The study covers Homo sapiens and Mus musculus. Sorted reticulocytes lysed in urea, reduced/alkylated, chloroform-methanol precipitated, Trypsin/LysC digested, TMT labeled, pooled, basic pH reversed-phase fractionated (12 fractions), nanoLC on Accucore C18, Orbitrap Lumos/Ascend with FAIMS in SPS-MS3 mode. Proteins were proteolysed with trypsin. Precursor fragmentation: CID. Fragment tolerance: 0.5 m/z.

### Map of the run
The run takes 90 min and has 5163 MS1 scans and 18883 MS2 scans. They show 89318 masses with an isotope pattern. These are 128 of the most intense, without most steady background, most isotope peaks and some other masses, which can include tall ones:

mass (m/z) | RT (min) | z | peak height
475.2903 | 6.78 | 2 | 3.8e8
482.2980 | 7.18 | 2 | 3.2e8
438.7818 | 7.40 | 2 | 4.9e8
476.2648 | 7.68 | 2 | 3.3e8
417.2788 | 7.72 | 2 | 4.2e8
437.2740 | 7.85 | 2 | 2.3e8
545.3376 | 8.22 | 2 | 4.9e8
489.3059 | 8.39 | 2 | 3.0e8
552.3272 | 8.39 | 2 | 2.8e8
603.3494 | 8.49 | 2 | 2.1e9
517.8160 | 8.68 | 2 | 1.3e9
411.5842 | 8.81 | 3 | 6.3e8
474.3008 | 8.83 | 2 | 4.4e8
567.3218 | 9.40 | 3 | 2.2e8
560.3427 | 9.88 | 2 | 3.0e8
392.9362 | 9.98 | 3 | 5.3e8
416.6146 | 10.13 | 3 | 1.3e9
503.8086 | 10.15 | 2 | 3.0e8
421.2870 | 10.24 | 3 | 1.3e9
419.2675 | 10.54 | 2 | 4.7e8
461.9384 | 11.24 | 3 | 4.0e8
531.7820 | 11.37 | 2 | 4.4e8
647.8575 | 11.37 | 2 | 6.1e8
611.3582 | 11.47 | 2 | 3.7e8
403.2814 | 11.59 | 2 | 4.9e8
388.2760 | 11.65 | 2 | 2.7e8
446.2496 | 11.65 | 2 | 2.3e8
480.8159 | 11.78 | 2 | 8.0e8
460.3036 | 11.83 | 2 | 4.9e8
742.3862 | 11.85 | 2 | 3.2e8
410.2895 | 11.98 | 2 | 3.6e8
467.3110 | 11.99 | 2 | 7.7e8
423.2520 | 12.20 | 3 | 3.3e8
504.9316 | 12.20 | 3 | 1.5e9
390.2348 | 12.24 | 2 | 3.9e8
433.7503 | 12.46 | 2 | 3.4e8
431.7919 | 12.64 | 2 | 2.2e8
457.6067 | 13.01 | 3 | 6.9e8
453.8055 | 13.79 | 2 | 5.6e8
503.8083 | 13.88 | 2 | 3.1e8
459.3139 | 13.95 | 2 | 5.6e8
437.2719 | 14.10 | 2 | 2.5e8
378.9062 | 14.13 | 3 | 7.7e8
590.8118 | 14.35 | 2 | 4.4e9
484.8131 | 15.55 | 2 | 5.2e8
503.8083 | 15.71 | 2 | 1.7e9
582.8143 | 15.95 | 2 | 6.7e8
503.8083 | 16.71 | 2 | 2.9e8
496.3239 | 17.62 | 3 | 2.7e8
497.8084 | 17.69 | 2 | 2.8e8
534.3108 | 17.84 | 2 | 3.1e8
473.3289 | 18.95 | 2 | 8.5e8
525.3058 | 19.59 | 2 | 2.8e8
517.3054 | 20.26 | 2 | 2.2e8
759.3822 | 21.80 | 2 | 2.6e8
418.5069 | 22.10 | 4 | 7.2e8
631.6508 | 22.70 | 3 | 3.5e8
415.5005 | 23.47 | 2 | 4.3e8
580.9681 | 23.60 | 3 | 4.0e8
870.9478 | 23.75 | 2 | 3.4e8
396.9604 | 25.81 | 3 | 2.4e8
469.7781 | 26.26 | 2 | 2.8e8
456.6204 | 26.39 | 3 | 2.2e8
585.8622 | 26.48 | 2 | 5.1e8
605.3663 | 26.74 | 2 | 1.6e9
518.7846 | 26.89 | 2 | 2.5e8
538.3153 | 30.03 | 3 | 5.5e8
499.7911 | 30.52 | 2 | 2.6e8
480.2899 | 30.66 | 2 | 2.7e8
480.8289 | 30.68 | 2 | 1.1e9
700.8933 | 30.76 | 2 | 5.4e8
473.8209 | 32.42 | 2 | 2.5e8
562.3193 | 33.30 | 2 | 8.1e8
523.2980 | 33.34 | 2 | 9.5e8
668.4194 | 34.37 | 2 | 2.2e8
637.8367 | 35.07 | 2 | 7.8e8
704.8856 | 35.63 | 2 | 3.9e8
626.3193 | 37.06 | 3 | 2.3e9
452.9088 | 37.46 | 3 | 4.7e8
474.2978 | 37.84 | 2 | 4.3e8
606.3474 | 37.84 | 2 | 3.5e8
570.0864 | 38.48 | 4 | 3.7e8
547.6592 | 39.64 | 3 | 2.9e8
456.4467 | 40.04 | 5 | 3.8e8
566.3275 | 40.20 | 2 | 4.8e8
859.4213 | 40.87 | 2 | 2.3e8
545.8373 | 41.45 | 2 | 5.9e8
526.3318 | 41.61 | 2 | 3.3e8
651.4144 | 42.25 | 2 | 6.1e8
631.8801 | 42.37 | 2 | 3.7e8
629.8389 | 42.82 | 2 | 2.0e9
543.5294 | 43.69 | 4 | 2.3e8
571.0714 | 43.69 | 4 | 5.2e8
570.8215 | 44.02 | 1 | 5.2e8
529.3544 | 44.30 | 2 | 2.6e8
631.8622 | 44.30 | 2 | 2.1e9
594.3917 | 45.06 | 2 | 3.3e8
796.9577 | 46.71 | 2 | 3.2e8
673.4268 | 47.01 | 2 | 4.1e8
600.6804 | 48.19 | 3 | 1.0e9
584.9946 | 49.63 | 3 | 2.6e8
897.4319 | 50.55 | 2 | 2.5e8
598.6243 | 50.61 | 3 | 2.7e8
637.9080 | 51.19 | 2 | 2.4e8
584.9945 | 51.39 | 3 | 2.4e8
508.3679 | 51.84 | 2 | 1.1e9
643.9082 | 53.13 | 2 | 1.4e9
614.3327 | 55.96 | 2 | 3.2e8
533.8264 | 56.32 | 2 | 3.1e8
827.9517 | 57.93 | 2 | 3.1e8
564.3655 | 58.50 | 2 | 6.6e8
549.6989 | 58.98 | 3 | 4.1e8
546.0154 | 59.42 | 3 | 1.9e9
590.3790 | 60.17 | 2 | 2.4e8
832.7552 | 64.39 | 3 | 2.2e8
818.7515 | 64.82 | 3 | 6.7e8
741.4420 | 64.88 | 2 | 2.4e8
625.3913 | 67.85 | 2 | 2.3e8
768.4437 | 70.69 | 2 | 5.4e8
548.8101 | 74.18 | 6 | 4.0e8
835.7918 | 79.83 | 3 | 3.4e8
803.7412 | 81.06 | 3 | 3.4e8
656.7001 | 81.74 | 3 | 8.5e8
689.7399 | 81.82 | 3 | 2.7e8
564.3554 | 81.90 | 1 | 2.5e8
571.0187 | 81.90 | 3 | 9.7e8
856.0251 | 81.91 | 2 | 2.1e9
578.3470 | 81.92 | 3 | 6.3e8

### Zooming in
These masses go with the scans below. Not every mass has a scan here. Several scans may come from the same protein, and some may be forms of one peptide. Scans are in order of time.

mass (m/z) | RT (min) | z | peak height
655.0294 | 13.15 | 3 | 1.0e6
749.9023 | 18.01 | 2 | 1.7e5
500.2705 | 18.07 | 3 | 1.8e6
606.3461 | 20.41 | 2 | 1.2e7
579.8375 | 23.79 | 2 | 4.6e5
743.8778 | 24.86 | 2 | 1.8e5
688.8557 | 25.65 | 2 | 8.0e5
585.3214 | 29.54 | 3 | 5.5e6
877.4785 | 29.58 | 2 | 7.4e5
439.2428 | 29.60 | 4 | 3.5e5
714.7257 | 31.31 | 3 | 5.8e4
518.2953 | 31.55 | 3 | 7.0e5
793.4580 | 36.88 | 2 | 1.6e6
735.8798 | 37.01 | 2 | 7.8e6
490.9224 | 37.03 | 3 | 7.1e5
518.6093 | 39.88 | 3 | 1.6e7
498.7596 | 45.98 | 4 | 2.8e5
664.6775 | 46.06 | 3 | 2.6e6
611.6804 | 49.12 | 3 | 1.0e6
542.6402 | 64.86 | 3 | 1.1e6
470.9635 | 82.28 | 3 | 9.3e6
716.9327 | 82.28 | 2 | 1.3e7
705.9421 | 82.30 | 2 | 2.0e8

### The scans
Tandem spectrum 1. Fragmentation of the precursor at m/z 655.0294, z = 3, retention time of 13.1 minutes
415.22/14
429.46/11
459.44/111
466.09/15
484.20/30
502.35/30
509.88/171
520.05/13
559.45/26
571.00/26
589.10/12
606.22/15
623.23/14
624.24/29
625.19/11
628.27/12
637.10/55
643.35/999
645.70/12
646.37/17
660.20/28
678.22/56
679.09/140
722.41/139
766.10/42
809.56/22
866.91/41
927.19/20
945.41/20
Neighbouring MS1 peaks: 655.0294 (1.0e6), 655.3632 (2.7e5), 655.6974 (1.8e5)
Candidates, best first:
1) ETDSSSAPAVTPSK[TMT6plex]K[TMT6plex] (prob. 99%)
Fragment assignments:
y8 2+	643.35
y5 2+	509.88
y9 2+	679.09
y10 2+	722.41
y4 2+	459.44
b7	678.22
y11 2+	766.10
y13 2+	866.91
b7-H2O	660.20
y6 2+	559.45
y12 2+	809.56
b10	945.41

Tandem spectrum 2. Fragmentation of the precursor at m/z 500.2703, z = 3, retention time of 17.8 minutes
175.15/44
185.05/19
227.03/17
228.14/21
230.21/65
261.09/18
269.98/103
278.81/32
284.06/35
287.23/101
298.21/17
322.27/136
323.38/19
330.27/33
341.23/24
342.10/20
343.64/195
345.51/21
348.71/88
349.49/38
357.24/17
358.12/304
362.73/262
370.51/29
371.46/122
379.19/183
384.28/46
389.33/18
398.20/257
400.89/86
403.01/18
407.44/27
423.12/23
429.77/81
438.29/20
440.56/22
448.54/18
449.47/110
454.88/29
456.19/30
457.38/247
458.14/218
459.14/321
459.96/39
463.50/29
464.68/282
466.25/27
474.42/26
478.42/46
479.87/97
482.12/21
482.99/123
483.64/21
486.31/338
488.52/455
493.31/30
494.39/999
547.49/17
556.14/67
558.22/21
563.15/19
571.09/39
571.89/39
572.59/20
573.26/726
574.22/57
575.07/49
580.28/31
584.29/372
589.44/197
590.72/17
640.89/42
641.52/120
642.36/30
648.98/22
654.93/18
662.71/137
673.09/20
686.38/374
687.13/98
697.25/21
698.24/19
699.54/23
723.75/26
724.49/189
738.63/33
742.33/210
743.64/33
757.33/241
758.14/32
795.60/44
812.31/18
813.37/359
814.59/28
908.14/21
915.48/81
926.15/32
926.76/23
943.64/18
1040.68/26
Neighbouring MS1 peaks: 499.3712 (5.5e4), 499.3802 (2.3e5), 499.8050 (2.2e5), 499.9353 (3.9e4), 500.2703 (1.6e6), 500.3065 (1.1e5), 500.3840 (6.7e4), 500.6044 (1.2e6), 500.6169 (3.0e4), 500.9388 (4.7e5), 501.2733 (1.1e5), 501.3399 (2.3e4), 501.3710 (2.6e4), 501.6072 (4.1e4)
Candidates, best first:
1) [TMT6plex]-QPEGTALNHFR (prob. 99%)
Fragment assignments:
prec-H2O 3+	494.39
y4	573.26
y5	686.38
b3	584.29
b6	813.37
y3	459.14
b1	358.12
b5-H2O 2+	362.73
b6-H2O 2+	398.20
y6	757.33
b5	742.33
b9 2+	589.44
y5 2+	343.64
y6 2+	379.19
b10 2+	662.71
y2	322.27
b5 2+	371.46
y4 2+	287.23
y7 2+	429.77
y8	915.48
y4 13C	574.22
y1	175.15
y3 13C	459.96
a1	330.27
y6 13C	758.14

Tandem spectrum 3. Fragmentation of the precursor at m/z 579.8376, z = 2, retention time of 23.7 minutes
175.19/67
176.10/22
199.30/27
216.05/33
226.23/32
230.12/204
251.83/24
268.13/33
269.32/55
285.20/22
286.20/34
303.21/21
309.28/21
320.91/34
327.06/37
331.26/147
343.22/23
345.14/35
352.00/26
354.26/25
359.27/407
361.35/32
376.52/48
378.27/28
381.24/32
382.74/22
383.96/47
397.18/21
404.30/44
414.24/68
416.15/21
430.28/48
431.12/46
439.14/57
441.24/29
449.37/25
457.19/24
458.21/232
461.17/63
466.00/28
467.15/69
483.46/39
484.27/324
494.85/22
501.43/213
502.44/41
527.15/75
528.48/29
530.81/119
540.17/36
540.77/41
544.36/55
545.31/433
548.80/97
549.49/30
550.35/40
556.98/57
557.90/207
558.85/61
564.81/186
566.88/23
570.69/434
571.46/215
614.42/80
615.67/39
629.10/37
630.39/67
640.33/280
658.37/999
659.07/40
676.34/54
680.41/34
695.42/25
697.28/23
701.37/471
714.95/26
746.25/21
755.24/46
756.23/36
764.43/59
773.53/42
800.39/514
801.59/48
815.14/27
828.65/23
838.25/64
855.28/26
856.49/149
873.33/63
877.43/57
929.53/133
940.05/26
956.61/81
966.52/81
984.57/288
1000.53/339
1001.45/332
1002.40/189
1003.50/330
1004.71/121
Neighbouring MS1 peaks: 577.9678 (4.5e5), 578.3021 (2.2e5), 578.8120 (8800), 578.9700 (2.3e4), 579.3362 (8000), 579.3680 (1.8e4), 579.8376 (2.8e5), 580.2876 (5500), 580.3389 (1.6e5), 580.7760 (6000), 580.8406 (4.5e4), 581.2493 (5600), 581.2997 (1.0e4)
Candidates, best first:
1) [TMT6plex]-EVSLPTQR (prob. 99%)
Fragment assignments:
b4	658.37
y7	800.39
y6	701.37
prec-H2O 2+	570.69
b3	545.31
b1	359.27
y4-NH3	484.27
b7	984.57
b4-H2O	640.33
b2	458.21
y4	501.43
b6	856.49
a1	331.26
b7-H2O	966.52
y5	614.42
y1	175.19
a2	430.28
y7 13C	801.59
y3	404.30
y4 13C	502.44
y2-H2O	285.20
y2	303.21

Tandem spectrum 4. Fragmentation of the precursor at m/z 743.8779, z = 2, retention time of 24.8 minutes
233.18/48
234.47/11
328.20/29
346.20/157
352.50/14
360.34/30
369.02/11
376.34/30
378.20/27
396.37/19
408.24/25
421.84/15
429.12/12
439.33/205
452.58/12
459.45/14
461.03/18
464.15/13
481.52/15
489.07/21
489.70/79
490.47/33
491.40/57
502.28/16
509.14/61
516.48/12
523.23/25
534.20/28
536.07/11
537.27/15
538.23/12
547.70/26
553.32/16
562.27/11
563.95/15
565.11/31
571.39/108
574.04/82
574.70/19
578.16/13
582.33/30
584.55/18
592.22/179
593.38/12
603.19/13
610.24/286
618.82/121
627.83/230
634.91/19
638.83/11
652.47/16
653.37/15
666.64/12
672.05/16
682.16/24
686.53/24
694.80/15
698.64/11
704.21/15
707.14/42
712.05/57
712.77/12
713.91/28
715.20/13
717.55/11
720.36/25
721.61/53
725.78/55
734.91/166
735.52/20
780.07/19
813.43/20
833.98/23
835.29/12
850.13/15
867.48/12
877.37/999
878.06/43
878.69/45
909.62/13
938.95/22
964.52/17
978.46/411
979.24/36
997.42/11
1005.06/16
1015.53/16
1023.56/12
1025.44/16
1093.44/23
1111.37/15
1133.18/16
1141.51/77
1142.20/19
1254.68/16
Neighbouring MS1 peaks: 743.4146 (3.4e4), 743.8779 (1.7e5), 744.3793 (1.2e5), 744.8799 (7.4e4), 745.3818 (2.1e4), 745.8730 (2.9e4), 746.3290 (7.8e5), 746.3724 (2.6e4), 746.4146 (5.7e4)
Candidates, best first:
1) TMLYTPQEM[Oxidation]K[TMT6plex] (prob. 99%)
Fragment assignments:
y5	877.37
y6	978.46
b5	610.24
y8 2+	627.83
y5 2+	439.33
b5-H2O	592.22
prec-H2O 2+	734.91
b3	346.20
y8-H2O 2+	618.82
y7 2+	571.39
y6 2+	489.70
y7	1141.51
b4	509.14
b2	233.18
a5	582.33
y1	376.34
b3-H2O	328.20
y2	523.23
b9-H2O	1093.44
b5-H2O 13C	593.38

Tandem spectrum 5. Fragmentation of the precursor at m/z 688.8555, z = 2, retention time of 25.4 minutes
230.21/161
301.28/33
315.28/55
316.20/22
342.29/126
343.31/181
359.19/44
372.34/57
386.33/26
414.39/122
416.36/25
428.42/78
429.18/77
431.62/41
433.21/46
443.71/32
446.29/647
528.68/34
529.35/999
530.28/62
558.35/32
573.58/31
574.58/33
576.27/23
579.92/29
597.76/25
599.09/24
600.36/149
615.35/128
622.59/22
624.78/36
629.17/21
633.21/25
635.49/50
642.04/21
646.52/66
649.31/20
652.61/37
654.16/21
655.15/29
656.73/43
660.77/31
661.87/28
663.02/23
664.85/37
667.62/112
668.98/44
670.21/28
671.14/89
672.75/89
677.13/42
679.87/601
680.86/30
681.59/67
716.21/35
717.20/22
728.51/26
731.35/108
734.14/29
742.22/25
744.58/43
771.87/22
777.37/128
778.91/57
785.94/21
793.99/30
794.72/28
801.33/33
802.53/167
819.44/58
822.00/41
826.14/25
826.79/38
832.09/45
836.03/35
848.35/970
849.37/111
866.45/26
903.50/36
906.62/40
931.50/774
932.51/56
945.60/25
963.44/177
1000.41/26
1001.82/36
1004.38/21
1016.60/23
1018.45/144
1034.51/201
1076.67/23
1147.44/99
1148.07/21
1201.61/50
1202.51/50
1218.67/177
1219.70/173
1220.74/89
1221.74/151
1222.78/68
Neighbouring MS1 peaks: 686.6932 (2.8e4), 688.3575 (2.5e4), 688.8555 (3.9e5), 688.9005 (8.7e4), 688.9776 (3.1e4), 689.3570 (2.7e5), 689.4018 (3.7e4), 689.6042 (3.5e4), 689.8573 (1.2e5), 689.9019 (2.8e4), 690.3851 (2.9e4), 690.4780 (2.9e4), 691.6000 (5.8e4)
Candidates, best first:
1) [TMT6plex]-LADAMAESPSR (prob. 99%)
Fragment assignments:
b3	529.35
y8	848.35
b7	931.50
y4	446.29
prec-H2O 2+	679.87
y10	1034.51
b1	343.31
y9	963.44
b6	802.53
b4	600.36
b8	1018.45
y7	777.37
y3-NH3	342.29
b2	414.39
y8 13C	849.37
b5	731.35
b3 13C	530.28
b7 13C	932.51
a1	315.28
y3	359.19
a7	903.50
a2	386.33

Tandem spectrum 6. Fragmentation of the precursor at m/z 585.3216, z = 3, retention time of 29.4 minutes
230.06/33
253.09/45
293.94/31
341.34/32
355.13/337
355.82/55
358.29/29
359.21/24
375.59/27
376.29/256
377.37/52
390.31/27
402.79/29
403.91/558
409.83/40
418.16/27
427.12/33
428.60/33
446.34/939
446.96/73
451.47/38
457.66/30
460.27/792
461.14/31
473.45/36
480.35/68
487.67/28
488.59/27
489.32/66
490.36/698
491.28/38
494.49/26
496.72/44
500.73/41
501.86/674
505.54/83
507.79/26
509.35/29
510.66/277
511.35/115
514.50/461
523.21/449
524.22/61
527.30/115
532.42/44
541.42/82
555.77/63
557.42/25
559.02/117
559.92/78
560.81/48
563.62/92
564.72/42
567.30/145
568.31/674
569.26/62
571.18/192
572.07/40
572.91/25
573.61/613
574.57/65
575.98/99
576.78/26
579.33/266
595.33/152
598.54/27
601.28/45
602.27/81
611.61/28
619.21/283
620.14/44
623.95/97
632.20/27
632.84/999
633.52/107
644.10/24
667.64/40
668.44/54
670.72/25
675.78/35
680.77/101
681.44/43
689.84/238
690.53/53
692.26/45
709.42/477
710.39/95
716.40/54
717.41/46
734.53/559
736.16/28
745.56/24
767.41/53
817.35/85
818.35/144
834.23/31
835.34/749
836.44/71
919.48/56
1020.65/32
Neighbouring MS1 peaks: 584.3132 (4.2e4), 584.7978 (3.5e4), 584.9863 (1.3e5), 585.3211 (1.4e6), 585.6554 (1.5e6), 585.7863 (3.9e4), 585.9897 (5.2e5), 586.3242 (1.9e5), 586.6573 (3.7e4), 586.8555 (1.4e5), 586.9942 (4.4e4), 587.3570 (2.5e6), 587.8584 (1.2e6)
Candidates, best first:
1) [TMT6plex]-LHDNPLTDENK[TMT6plex] (prob. 99%)
Fragment assignments:
b9 2+	632.84
b6 2+	460.27
y5	835.34
y2	490.36
b7-H2O 2+	501.86
b8 2+	568.31
y4	734.53
b5 2+	403.91
b4	709.42
y7 2+	523.21
b4 2+	355.13
b7 2+	510.66
prec-H2O 3+	579.33
y1	376.29
b10 2+	689.84
b3	595.33
a3	567.30
b10-H2O 2+	680.77
b9-H2O 2+	623.95
b4 13C	710.39
y3-NH3	602.27
y5 13C	836.44
b2	480.35
b6	919.48
y4-H2O	716.40
y1 13C	377.37
y2 13C	491.28
b7	1020.65
y1-H2O	358.29

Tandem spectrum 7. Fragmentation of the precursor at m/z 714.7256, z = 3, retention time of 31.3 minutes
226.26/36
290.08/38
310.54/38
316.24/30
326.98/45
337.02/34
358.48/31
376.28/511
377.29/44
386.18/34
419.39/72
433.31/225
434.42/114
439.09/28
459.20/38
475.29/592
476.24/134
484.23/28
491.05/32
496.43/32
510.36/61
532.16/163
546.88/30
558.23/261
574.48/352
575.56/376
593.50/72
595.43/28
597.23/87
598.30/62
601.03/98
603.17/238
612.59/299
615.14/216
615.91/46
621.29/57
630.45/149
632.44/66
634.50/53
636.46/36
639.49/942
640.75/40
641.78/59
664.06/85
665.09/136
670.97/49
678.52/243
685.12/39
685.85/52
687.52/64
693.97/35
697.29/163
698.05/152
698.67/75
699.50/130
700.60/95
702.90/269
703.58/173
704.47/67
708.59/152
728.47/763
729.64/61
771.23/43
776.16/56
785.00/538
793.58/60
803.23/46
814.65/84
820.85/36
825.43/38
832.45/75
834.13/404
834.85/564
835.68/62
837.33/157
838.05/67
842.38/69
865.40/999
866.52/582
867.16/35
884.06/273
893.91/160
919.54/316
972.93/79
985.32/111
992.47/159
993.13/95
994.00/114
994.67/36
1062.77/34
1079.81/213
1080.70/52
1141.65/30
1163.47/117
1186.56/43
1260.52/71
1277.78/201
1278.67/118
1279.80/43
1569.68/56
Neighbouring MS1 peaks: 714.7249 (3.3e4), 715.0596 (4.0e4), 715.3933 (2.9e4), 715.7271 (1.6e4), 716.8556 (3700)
Candidates, best first:
1) [TMT6plex]-QTVGIHPTC[Carbamidomethyl]SEEVVK[TMT6plex] (prob. 99%)
Fragment assignments:
b6	865.40
y9 2+	639.49
b5	728.47
y2	475.29
b6 13C	866.52
b13 2+	834.85
b12 2+	785.00
y1	376.28
y3	574.48
y6	919.54
b9 2+	612.59
b14 2+ or y14-H2O 2+	884.06
b3	558.23
b6 2+	433.31
b4	615.14
y7	1079.81
y9	1277.78
y4	703.58
b8 2+ or y7-NH3 2+	532.16
y9-H2O 2+	630.45
y2 13C	476.24
y9 13C	1278.67
b4-H2O	597.23
y5	832.45
y13 2+	842.38
y4 13C	704.47
b5 13C	729.64
y7 13C	1080.70
y1 13C	377.29
b2	459.20

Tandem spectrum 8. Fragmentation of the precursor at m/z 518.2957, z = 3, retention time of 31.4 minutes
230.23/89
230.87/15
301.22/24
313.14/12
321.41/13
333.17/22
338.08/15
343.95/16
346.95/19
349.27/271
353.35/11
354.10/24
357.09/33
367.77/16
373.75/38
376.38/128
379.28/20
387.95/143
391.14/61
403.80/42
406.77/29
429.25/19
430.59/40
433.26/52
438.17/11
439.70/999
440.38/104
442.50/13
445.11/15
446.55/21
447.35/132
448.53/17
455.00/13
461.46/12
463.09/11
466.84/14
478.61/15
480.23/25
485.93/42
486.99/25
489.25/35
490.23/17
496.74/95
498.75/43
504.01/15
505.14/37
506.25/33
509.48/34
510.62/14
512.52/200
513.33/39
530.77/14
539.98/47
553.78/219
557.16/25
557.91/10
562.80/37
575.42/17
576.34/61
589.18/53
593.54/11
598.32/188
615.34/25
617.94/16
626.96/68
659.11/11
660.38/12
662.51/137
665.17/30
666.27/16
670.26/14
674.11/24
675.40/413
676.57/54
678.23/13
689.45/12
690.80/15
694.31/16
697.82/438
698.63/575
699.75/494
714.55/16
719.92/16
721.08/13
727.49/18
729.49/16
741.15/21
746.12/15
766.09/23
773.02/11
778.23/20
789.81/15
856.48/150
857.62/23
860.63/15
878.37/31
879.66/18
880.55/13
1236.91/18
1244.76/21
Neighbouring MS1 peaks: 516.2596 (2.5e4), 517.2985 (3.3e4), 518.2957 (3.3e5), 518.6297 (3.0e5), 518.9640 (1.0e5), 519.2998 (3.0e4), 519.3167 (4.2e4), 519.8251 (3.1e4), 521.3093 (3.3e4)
Candidates, best first:
1) [TMT6plex]-AQQLADVEAK[TMT6plex] + a sodium ion in place of a proton (+21.982 Da) (site open) (prob. 90%)
Fragment assignments:
b6 2+	439.70
y4	675.40
b8 2+ or y8-H2O 2+	553.78
prec-H2O 3+	512.52
y2	447.35
y1	376.38
y9 2+	626.96
y3	576.34
y4 13C	676.57
y7 2+	498.75
y8 2+	562.80
b7 2+	489.25
b6	878.37
y5 2+	406.77
b3	557.16
b7-H2O 2+	480.23
b1	301.22
y2 13C	448.53

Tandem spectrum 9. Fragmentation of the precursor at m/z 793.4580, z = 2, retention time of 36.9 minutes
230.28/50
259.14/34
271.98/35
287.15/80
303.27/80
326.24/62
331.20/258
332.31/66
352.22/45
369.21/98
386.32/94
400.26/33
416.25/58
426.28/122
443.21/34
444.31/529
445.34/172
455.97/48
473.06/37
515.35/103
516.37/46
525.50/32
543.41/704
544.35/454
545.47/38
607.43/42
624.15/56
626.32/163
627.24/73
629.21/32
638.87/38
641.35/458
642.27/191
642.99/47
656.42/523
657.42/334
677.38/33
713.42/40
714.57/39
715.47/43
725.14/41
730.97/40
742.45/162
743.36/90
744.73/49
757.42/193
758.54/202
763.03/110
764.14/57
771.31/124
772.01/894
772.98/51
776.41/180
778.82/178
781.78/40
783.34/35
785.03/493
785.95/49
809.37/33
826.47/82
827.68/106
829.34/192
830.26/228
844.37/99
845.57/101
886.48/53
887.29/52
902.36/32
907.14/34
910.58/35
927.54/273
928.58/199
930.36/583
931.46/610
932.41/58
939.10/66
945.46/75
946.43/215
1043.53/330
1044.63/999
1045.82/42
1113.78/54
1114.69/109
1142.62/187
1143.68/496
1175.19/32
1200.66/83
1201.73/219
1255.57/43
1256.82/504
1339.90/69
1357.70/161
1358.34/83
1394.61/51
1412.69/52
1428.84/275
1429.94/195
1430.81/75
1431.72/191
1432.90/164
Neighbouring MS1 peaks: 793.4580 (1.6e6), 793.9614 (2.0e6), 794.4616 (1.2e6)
Candidates, best first:
1) [TMT6plex]-TLVITSTPASPNR (prob. 99%)
Fragment assignments:
b3	543.41
y9	930.36
b2	444.31
b4	656.42
y6	641.35
y10	1043.53
b7-H2O	927.54
b1	331.20
b7-H2O 13C	928.58
b5	757.42
y8	829.34
y6 13C	642.27
y11	1142.62
b2 13C	445.34
y7	742.45
b2-H2O	426.28
a3	515.35
b6	844.37
y3-NH3	369.21
y3	386.32
y7 13C	743.36
b10	1200.66
b6-H2O	826.47
a1	303.27
b7	945.46
a2	416.25
b9	1113.78

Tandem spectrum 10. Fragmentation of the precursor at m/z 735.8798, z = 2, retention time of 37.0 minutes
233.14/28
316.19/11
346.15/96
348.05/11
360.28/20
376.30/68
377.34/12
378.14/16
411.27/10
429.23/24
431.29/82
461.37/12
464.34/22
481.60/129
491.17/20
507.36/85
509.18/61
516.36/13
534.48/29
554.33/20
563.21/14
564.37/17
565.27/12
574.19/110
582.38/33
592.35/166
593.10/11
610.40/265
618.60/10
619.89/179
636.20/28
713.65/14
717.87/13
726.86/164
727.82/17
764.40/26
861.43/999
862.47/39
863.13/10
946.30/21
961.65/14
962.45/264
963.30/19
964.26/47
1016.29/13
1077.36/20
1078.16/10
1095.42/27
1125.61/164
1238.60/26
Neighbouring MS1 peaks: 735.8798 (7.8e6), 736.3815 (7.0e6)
Compared with scan 4, this peptide measures about 16.00 Da lighter. The peaks in common include scan 4's b2, b3, b4, b5 and y1. Moved by the same mass, divided by the ion's charge: that scan's y2 to 507.36, y5 to 861.43, y5 2+ to 431.29, y6 to 962.45, y6 2+ to 481.60.
Candidates, best first:
1) TMLYTPQEMK[TMT6plex] (prob. 99%)
Fragment assignments:
y5	861.43
b5	610.40
y6	962.45
y8 2+	619.89
b5-H2O	592.35
y7	1125.61
prec-H2O 2+	726.86
y6 2+	481.60
b3	346.15
y2	507.36
y5 2+	431.29
y1	376.30
b4	509.18
y5 13C	862.47
a5	582.38
b2	233.14
y3	636.20
b9	1095.42
y8	1238.60
y4	764.40
b8-H2O	946.30
b4-H2O	491.17
b9-H2O	1077.36
y6 13C	963.30
y1 13C	377.34

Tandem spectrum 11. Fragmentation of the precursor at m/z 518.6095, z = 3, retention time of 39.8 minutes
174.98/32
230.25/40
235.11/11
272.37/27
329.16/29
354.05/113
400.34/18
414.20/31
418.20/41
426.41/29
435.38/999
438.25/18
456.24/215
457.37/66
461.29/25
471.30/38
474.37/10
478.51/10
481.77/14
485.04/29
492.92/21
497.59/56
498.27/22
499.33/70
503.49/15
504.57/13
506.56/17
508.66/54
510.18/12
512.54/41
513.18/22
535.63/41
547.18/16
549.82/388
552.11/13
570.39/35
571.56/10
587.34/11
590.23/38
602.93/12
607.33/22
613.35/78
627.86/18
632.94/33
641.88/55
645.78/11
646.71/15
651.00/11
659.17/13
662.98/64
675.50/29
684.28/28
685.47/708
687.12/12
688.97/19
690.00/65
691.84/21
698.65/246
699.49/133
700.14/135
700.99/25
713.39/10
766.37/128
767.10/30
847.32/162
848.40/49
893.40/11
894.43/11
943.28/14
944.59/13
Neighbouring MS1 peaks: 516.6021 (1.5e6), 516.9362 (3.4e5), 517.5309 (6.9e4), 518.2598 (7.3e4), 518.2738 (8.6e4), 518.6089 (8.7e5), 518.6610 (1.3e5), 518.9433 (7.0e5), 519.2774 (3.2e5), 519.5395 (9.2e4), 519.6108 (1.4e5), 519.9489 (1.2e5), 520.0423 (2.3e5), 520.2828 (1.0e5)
Candidates, best first:
1) [TMT6plex]-VAVADYVEPSPR and a sodium ion in place of a proton (+21.982 Da), position not fixed by the fragments (prob. 90%)
Fragment assignments:
y7 2+	435.38
b5	685.47
b8 2+	549.82
y4	456.24
y6 2+	354.05
y11 2+	613.35
b3	499.33
y4 13C	457.37
b10 2+	641.88
a3	471.30
b4	570.39
y1	174.98
b1	329.16
y5	607.33
y8 2+	492.92
b4 13C	571.56

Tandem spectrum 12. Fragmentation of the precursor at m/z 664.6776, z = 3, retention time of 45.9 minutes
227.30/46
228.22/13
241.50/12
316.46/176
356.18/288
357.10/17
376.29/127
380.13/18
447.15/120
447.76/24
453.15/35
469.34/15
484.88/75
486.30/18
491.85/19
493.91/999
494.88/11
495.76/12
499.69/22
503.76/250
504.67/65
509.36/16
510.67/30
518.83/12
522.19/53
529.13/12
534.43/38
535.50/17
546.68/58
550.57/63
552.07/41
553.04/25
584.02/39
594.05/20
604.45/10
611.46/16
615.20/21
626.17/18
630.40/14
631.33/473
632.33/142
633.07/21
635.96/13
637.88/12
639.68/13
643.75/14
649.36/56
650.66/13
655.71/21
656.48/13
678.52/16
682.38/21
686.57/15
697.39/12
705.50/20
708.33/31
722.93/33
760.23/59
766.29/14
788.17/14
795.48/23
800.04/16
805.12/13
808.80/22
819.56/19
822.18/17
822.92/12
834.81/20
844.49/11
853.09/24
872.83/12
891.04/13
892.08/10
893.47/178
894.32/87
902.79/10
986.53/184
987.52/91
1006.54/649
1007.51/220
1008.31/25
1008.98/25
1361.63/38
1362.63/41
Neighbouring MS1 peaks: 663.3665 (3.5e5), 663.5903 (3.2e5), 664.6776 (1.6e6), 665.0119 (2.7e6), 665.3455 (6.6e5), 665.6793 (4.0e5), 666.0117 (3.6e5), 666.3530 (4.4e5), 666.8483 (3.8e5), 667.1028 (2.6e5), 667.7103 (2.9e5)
Candidates, best first:
1) [TMT6plex]-MMGSADALPEEPSAK[TMT6plex] (prob. 99%)
Fragment assignments:
y7 2+	493.91
b8	1006.54
y4	631.33
b8 2+	503.76
b8 13C	1007.51
y7	986.53
b7	893.47
y4 2+	316.46
y4 13C	632.33
y1	376.29
b7 2+ or y2	447.15
y7 13C	987.52
b7 13C	894.32
y7-H2O 2+	484.88
y8 2+	550.57
y5	760.23
b11 13C	1362.63
b11	1361.63
y3	534.43
b14 2+	808.80
y3 13C	535.50

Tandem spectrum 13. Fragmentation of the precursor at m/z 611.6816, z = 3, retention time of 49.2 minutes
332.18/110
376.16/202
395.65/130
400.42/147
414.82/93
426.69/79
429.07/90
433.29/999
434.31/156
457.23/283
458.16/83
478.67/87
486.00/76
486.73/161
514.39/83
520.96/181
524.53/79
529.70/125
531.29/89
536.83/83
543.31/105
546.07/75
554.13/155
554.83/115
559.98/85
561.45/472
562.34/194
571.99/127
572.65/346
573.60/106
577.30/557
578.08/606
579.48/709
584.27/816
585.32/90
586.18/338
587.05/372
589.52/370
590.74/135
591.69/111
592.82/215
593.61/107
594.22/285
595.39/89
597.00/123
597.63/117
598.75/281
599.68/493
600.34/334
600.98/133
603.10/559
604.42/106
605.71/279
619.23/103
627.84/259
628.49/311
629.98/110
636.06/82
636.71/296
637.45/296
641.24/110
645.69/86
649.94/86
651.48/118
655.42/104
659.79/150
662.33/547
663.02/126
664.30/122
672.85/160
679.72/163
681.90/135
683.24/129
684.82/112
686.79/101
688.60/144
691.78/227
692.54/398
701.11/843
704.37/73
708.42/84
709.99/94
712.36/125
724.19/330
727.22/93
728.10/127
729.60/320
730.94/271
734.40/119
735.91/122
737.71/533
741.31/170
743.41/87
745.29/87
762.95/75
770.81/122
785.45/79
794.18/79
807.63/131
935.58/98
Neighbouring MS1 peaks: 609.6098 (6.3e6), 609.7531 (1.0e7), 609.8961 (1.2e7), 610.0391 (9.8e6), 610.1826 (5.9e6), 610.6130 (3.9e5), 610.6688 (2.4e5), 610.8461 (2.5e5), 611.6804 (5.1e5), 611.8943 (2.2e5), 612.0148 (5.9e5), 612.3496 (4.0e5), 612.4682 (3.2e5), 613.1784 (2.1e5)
Candidates, best first:
1) [TMT6plex]-QHTFIDSLTQGK[TMT6plex] (prob. 95%)
Fragment assignments:
y2	433.29
b10 2+	701.11
y4	662.33
y3	561.45
b8 2+	586.18
b11 2+	729.60
y1	376.16
y3 13C	562.34
y2 13C	434.31
b4	743.41
y8 2+	546.07

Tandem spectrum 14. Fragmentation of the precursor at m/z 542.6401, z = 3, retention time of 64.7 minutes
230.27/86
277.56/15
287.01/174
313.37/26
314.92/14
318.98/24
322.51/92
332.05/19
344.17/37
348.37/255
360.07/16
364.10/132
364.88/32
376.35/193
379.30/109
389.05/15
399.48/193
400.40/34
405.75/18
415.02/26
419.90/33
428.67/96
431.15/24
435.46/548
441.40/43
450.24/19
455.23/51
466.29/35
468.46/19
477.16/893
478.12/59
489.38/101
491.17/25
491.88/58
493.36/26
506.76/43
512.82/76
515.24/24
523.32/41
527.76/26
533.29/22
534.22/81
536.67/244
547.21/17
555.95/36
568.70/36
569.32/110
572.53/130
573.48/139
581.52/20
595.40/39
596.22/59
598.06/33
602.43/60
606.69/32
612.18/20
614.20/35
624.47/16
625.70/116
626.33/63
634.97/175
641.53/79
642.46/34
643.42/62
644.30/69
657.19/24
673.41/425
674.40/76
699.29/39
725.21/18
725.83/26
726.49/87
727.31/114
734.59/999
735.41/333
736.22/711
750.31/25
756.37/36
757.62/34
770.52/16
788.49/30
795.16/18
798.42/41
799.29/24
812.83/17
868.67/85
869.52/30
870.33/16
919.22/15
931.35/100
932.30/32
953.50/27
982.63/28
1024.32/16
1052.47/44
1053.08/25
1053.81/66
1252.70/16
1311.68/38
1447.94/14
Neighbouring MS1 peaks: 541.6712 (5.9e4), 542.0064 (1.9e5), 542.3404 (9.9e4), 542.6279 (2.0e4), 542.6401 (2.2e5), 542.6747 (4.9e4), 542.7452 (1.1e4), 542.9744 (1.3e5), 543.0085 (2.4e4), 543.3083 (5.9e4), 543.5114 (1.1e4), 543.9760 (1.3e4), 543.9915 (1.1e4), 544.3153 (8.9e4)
Candidates, best first:
1) [TMT6plex]-NAQAMADALLK[TMT6plex] and a sodium ion in place of a proton (+21.982 Da), position not fixed by the fragments (prob. 40%)
Fragment assignments:
b7 2+	477.16
y4	673.41
prec-H2O 3+	536.67
y1	376.35
b5-H2O 2+	364.10
b10 2+	625.70
b5-H2O	727.31
b9 2+	569.32
y2	489.38
y4 13C	674.40
b8 2+	512.82
y3	602.43
y7 2+	506.76
y6 2+	441.40
b6-H2O	798.42
b1	344.17
b7	953.50
b6-H2O 13C	799.29
a3	515.24

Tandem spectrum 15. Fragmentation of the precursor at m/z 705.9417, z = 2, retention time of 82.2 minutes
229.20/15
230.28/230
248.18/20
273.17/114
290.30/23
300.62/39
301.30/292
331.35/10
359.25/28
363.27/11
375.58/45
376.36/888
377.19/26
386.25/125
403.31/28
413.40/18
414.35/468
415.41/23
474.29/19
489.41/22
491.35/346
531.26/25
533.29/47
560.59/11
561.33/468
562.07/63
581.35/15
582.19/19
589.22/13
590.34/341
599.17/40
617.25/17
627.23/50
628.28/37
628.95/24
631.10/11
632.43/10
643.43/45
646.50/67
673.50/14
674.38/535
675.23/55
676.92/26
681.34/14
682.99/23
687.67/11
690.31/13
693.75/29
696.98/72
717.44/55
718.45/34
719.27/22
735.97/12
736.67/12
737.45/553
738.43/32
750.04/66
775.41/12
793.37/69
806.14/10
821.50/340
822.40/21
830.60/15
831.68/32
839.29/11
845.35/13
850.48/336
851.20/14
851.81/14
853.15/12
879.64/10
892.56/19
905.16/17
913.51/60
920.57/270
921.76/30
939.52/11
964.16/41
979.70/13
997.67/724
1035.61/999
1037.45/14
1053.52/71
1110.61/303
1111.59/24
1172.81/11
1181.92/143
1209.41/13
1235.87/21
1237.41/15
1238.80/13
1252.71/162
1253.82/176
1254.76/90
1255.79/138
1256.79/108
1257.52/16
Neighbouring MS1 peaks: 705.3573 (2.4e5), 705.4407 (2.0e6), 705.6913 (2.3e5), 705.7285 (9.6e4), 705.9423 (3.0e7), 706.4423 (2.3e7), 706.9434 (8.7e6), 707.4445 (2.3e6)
Candidates, best first:
1) [TMT6plex]-AIFLFVDK[TMT6plex] (prob. 99%)
Fragment assignments:
b7	1035.61
y1	376.36
y6	997.67
y4	737.45
b4	674.38
b3	561.33
b2	414.35
y2	491.35
y3	590.34
b5	821.50
y5	850.48
y7	1110.61
b1	301.30
b6	920.57
a2	386.25
a1	273.17
prec-H2O 2+	696.98
a4	646.50
b4 13C	675.23
a3	533.29
y4 13C	738.43
b6 13C	921.76
y1-NH3	359.25
y1 13C	377.19
y7 13C	1111.59
b2 13C	415.41
b5 13C	822.40

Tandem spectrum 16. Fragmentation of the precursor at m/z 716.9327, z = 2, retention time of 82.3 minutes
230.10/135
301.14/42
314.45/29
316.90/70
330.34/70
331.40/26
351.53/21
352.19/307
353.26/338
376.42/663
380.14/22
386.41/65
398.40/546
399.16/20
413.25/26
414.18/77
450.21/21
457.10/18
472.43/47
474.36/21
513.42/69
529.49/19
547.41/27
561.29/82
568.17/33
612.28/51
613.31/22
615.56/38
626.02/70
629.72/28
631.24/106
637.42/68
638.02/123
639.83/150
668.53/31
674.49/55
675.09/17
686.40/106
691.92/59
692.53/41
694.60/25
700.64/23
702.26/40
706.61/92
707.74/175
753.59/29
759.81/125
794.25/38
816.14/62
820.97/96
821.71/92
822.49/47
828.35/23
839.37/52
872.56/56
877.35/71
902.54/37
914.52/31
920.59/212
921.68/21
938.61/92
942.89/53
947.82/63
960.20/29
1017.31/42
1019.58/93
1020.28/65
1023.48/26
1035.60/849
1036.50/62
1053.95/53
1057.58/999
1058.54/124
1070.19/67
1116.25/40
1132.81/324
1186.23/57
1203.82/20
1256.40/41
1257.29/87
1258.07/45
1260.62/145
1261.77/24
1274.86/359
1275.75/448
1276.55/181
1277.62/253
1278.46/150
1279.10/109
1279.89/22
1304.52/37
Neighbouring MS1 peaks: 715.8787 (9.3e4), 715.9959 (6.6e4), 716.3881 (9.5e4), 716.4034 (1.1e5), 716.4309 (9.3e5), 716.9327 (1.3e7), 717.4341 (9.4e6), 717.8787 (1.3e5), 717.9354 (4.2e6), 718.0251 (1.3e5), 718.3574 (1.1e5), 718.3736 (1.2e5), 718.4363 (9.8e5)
Against scan 15, the neutral mass is about 21.98 Da heavier. The peaks in common include that scan's b1, b3, b4, b5, b6 and y1. Shifted by that mass: that scan's b7 to 1057.58, y2 to 513.42, y3 to 612.28, y5 to 872.56, y6 to 1019.58.
Candidates, best first:
1) [TMT6plex]-AIFLFVDK[TMT6plex] with a sodium ion in place of a proton (+21.982 Da) (unlocalised) (prob. 90%)
Fragment assignments:
b7	1057.58
y1	376.42
y7	1132.81
b6	920.59
b7 13C	1058.54
y6	1019.58
b5	821.71
b3	561.29
y2	513.42
a2	386.41
y5	872.56
b4	674.49
y3	612.28
b1	301.14
y3 13C	613.31
b6 13C	921.68

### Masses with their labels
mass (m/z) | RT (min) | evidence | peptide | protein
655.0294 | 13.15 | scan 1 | ETDSSSAPAVTPSK[TMT6plex]K[TMT6plex] | Usp14
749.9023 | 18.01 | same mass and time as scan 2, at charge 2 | [TMT6plex]-QPEGTALNHFR | Edc4
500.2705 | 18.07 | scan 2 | [TMT6plex]-QPEGTALNHFR | Edc4
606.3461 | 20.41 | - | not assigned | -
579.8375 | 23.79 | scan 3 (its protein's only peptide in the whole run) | [TMT6plex]-EVSLPTQR | Prrc2b (rests on one peptide)
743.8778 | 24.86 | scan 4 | TMLYTPQEM[Oxidation]K[TMT6plex] | Ruvbl1
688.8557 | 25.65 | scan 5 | [TMT6plex]-LADAMAESPSR | Bcas3
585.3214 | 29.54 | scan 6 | [TMT6plex]-LHDNPLTDENK[TMT6plex] | Naa15
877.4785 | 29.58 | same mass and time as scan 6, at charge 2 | [TMT6plex]-LHDNPLTDENK[TMT6plex] | Naa15
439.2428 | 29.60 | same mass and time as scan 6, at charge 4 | [TMT6plex]-LHDNPLTDENK[TMT6plex] | Naa15
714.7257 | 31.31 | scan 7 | [TMT6plex]-QTVGIHPTC[Carbamidomethyl]SEEVVK[TMT6plex] | Txnrd2
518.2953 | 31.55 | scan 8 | [TMT6plex]-AQQLADVEAK[TMT6plex] with a sodium ion in place of a proton (+21.982 Da) (unlocalised) | Mvp
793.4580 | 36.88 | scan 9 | [TMT6plex]-TLVITSTPASPNR | Rab3il1
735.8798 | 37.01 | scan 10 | TMLYTPQEMK[TMT6plex] | Ruvbl1
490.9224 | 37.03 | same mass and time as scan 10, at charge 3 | TMLYTPQEMK[TMT6plex] | Ruvbl1
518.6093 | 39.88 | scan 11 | [TMT6plex]-VAVADYVEPSPR plus a sodium ion in place of a proton (+21.982 Da), site not determined | Txnrd2
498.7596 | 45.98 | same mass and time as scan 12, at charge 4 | [TMT6plex]-MMGSADALPEEPSAK[TMT6plex] | Usp14
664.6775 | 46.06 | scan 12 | [TMT6plex]-MMGSADALPEEPSAK[TMT6plex] | Usp14
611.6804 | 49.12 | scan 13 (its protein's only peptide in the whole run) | [TMT6plex]-QHTFIDSLTQGK[TMT6plex] | Cyp20a1 (rests on one peptide)
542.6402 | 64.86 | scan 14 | [TMT6plex]-NAQAMADALLK[TMT6plex] and a sodium ion in place of a proton (+21.982 Da), position not fixed by the fragments (only a guess) | Shmt2, if the peptide is right
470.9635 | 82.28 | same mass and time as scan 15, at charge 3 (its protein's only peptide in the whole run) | [TMT6plex]-AIFLFVDK[TMT6plex] | Gabarapl2 (rests on one peptide)
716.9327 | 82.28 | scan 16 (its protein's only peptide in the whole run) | [TMT6plex]-AIFLFVDK[TMT6plex] + a sodium ion in place of a proton (+21.982 Da) (site open) | Gabarapl2 (rests on one peptide)
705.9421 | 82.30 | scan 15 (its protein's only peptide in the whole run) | [TMT6plex]-AIFLFVDK[TMT6plex] | Gabarapl2 (rests on one peptide)

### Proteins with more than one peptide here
- Scans 1 and 12: 2 peptides of Ubiquitin carboxyl-terminal hydrolase 14 (Usp14, Q9JMA1). These scans cover residues 71-85 and 225-239 of its 493 residues.
- Scans 7 and 11: 2 peptides of Thioredoxin reductase 2, mitochondrial (Txnrd2, Q9JLT4). These scans cover residues 65-76 and 492-506 of its 524 residues.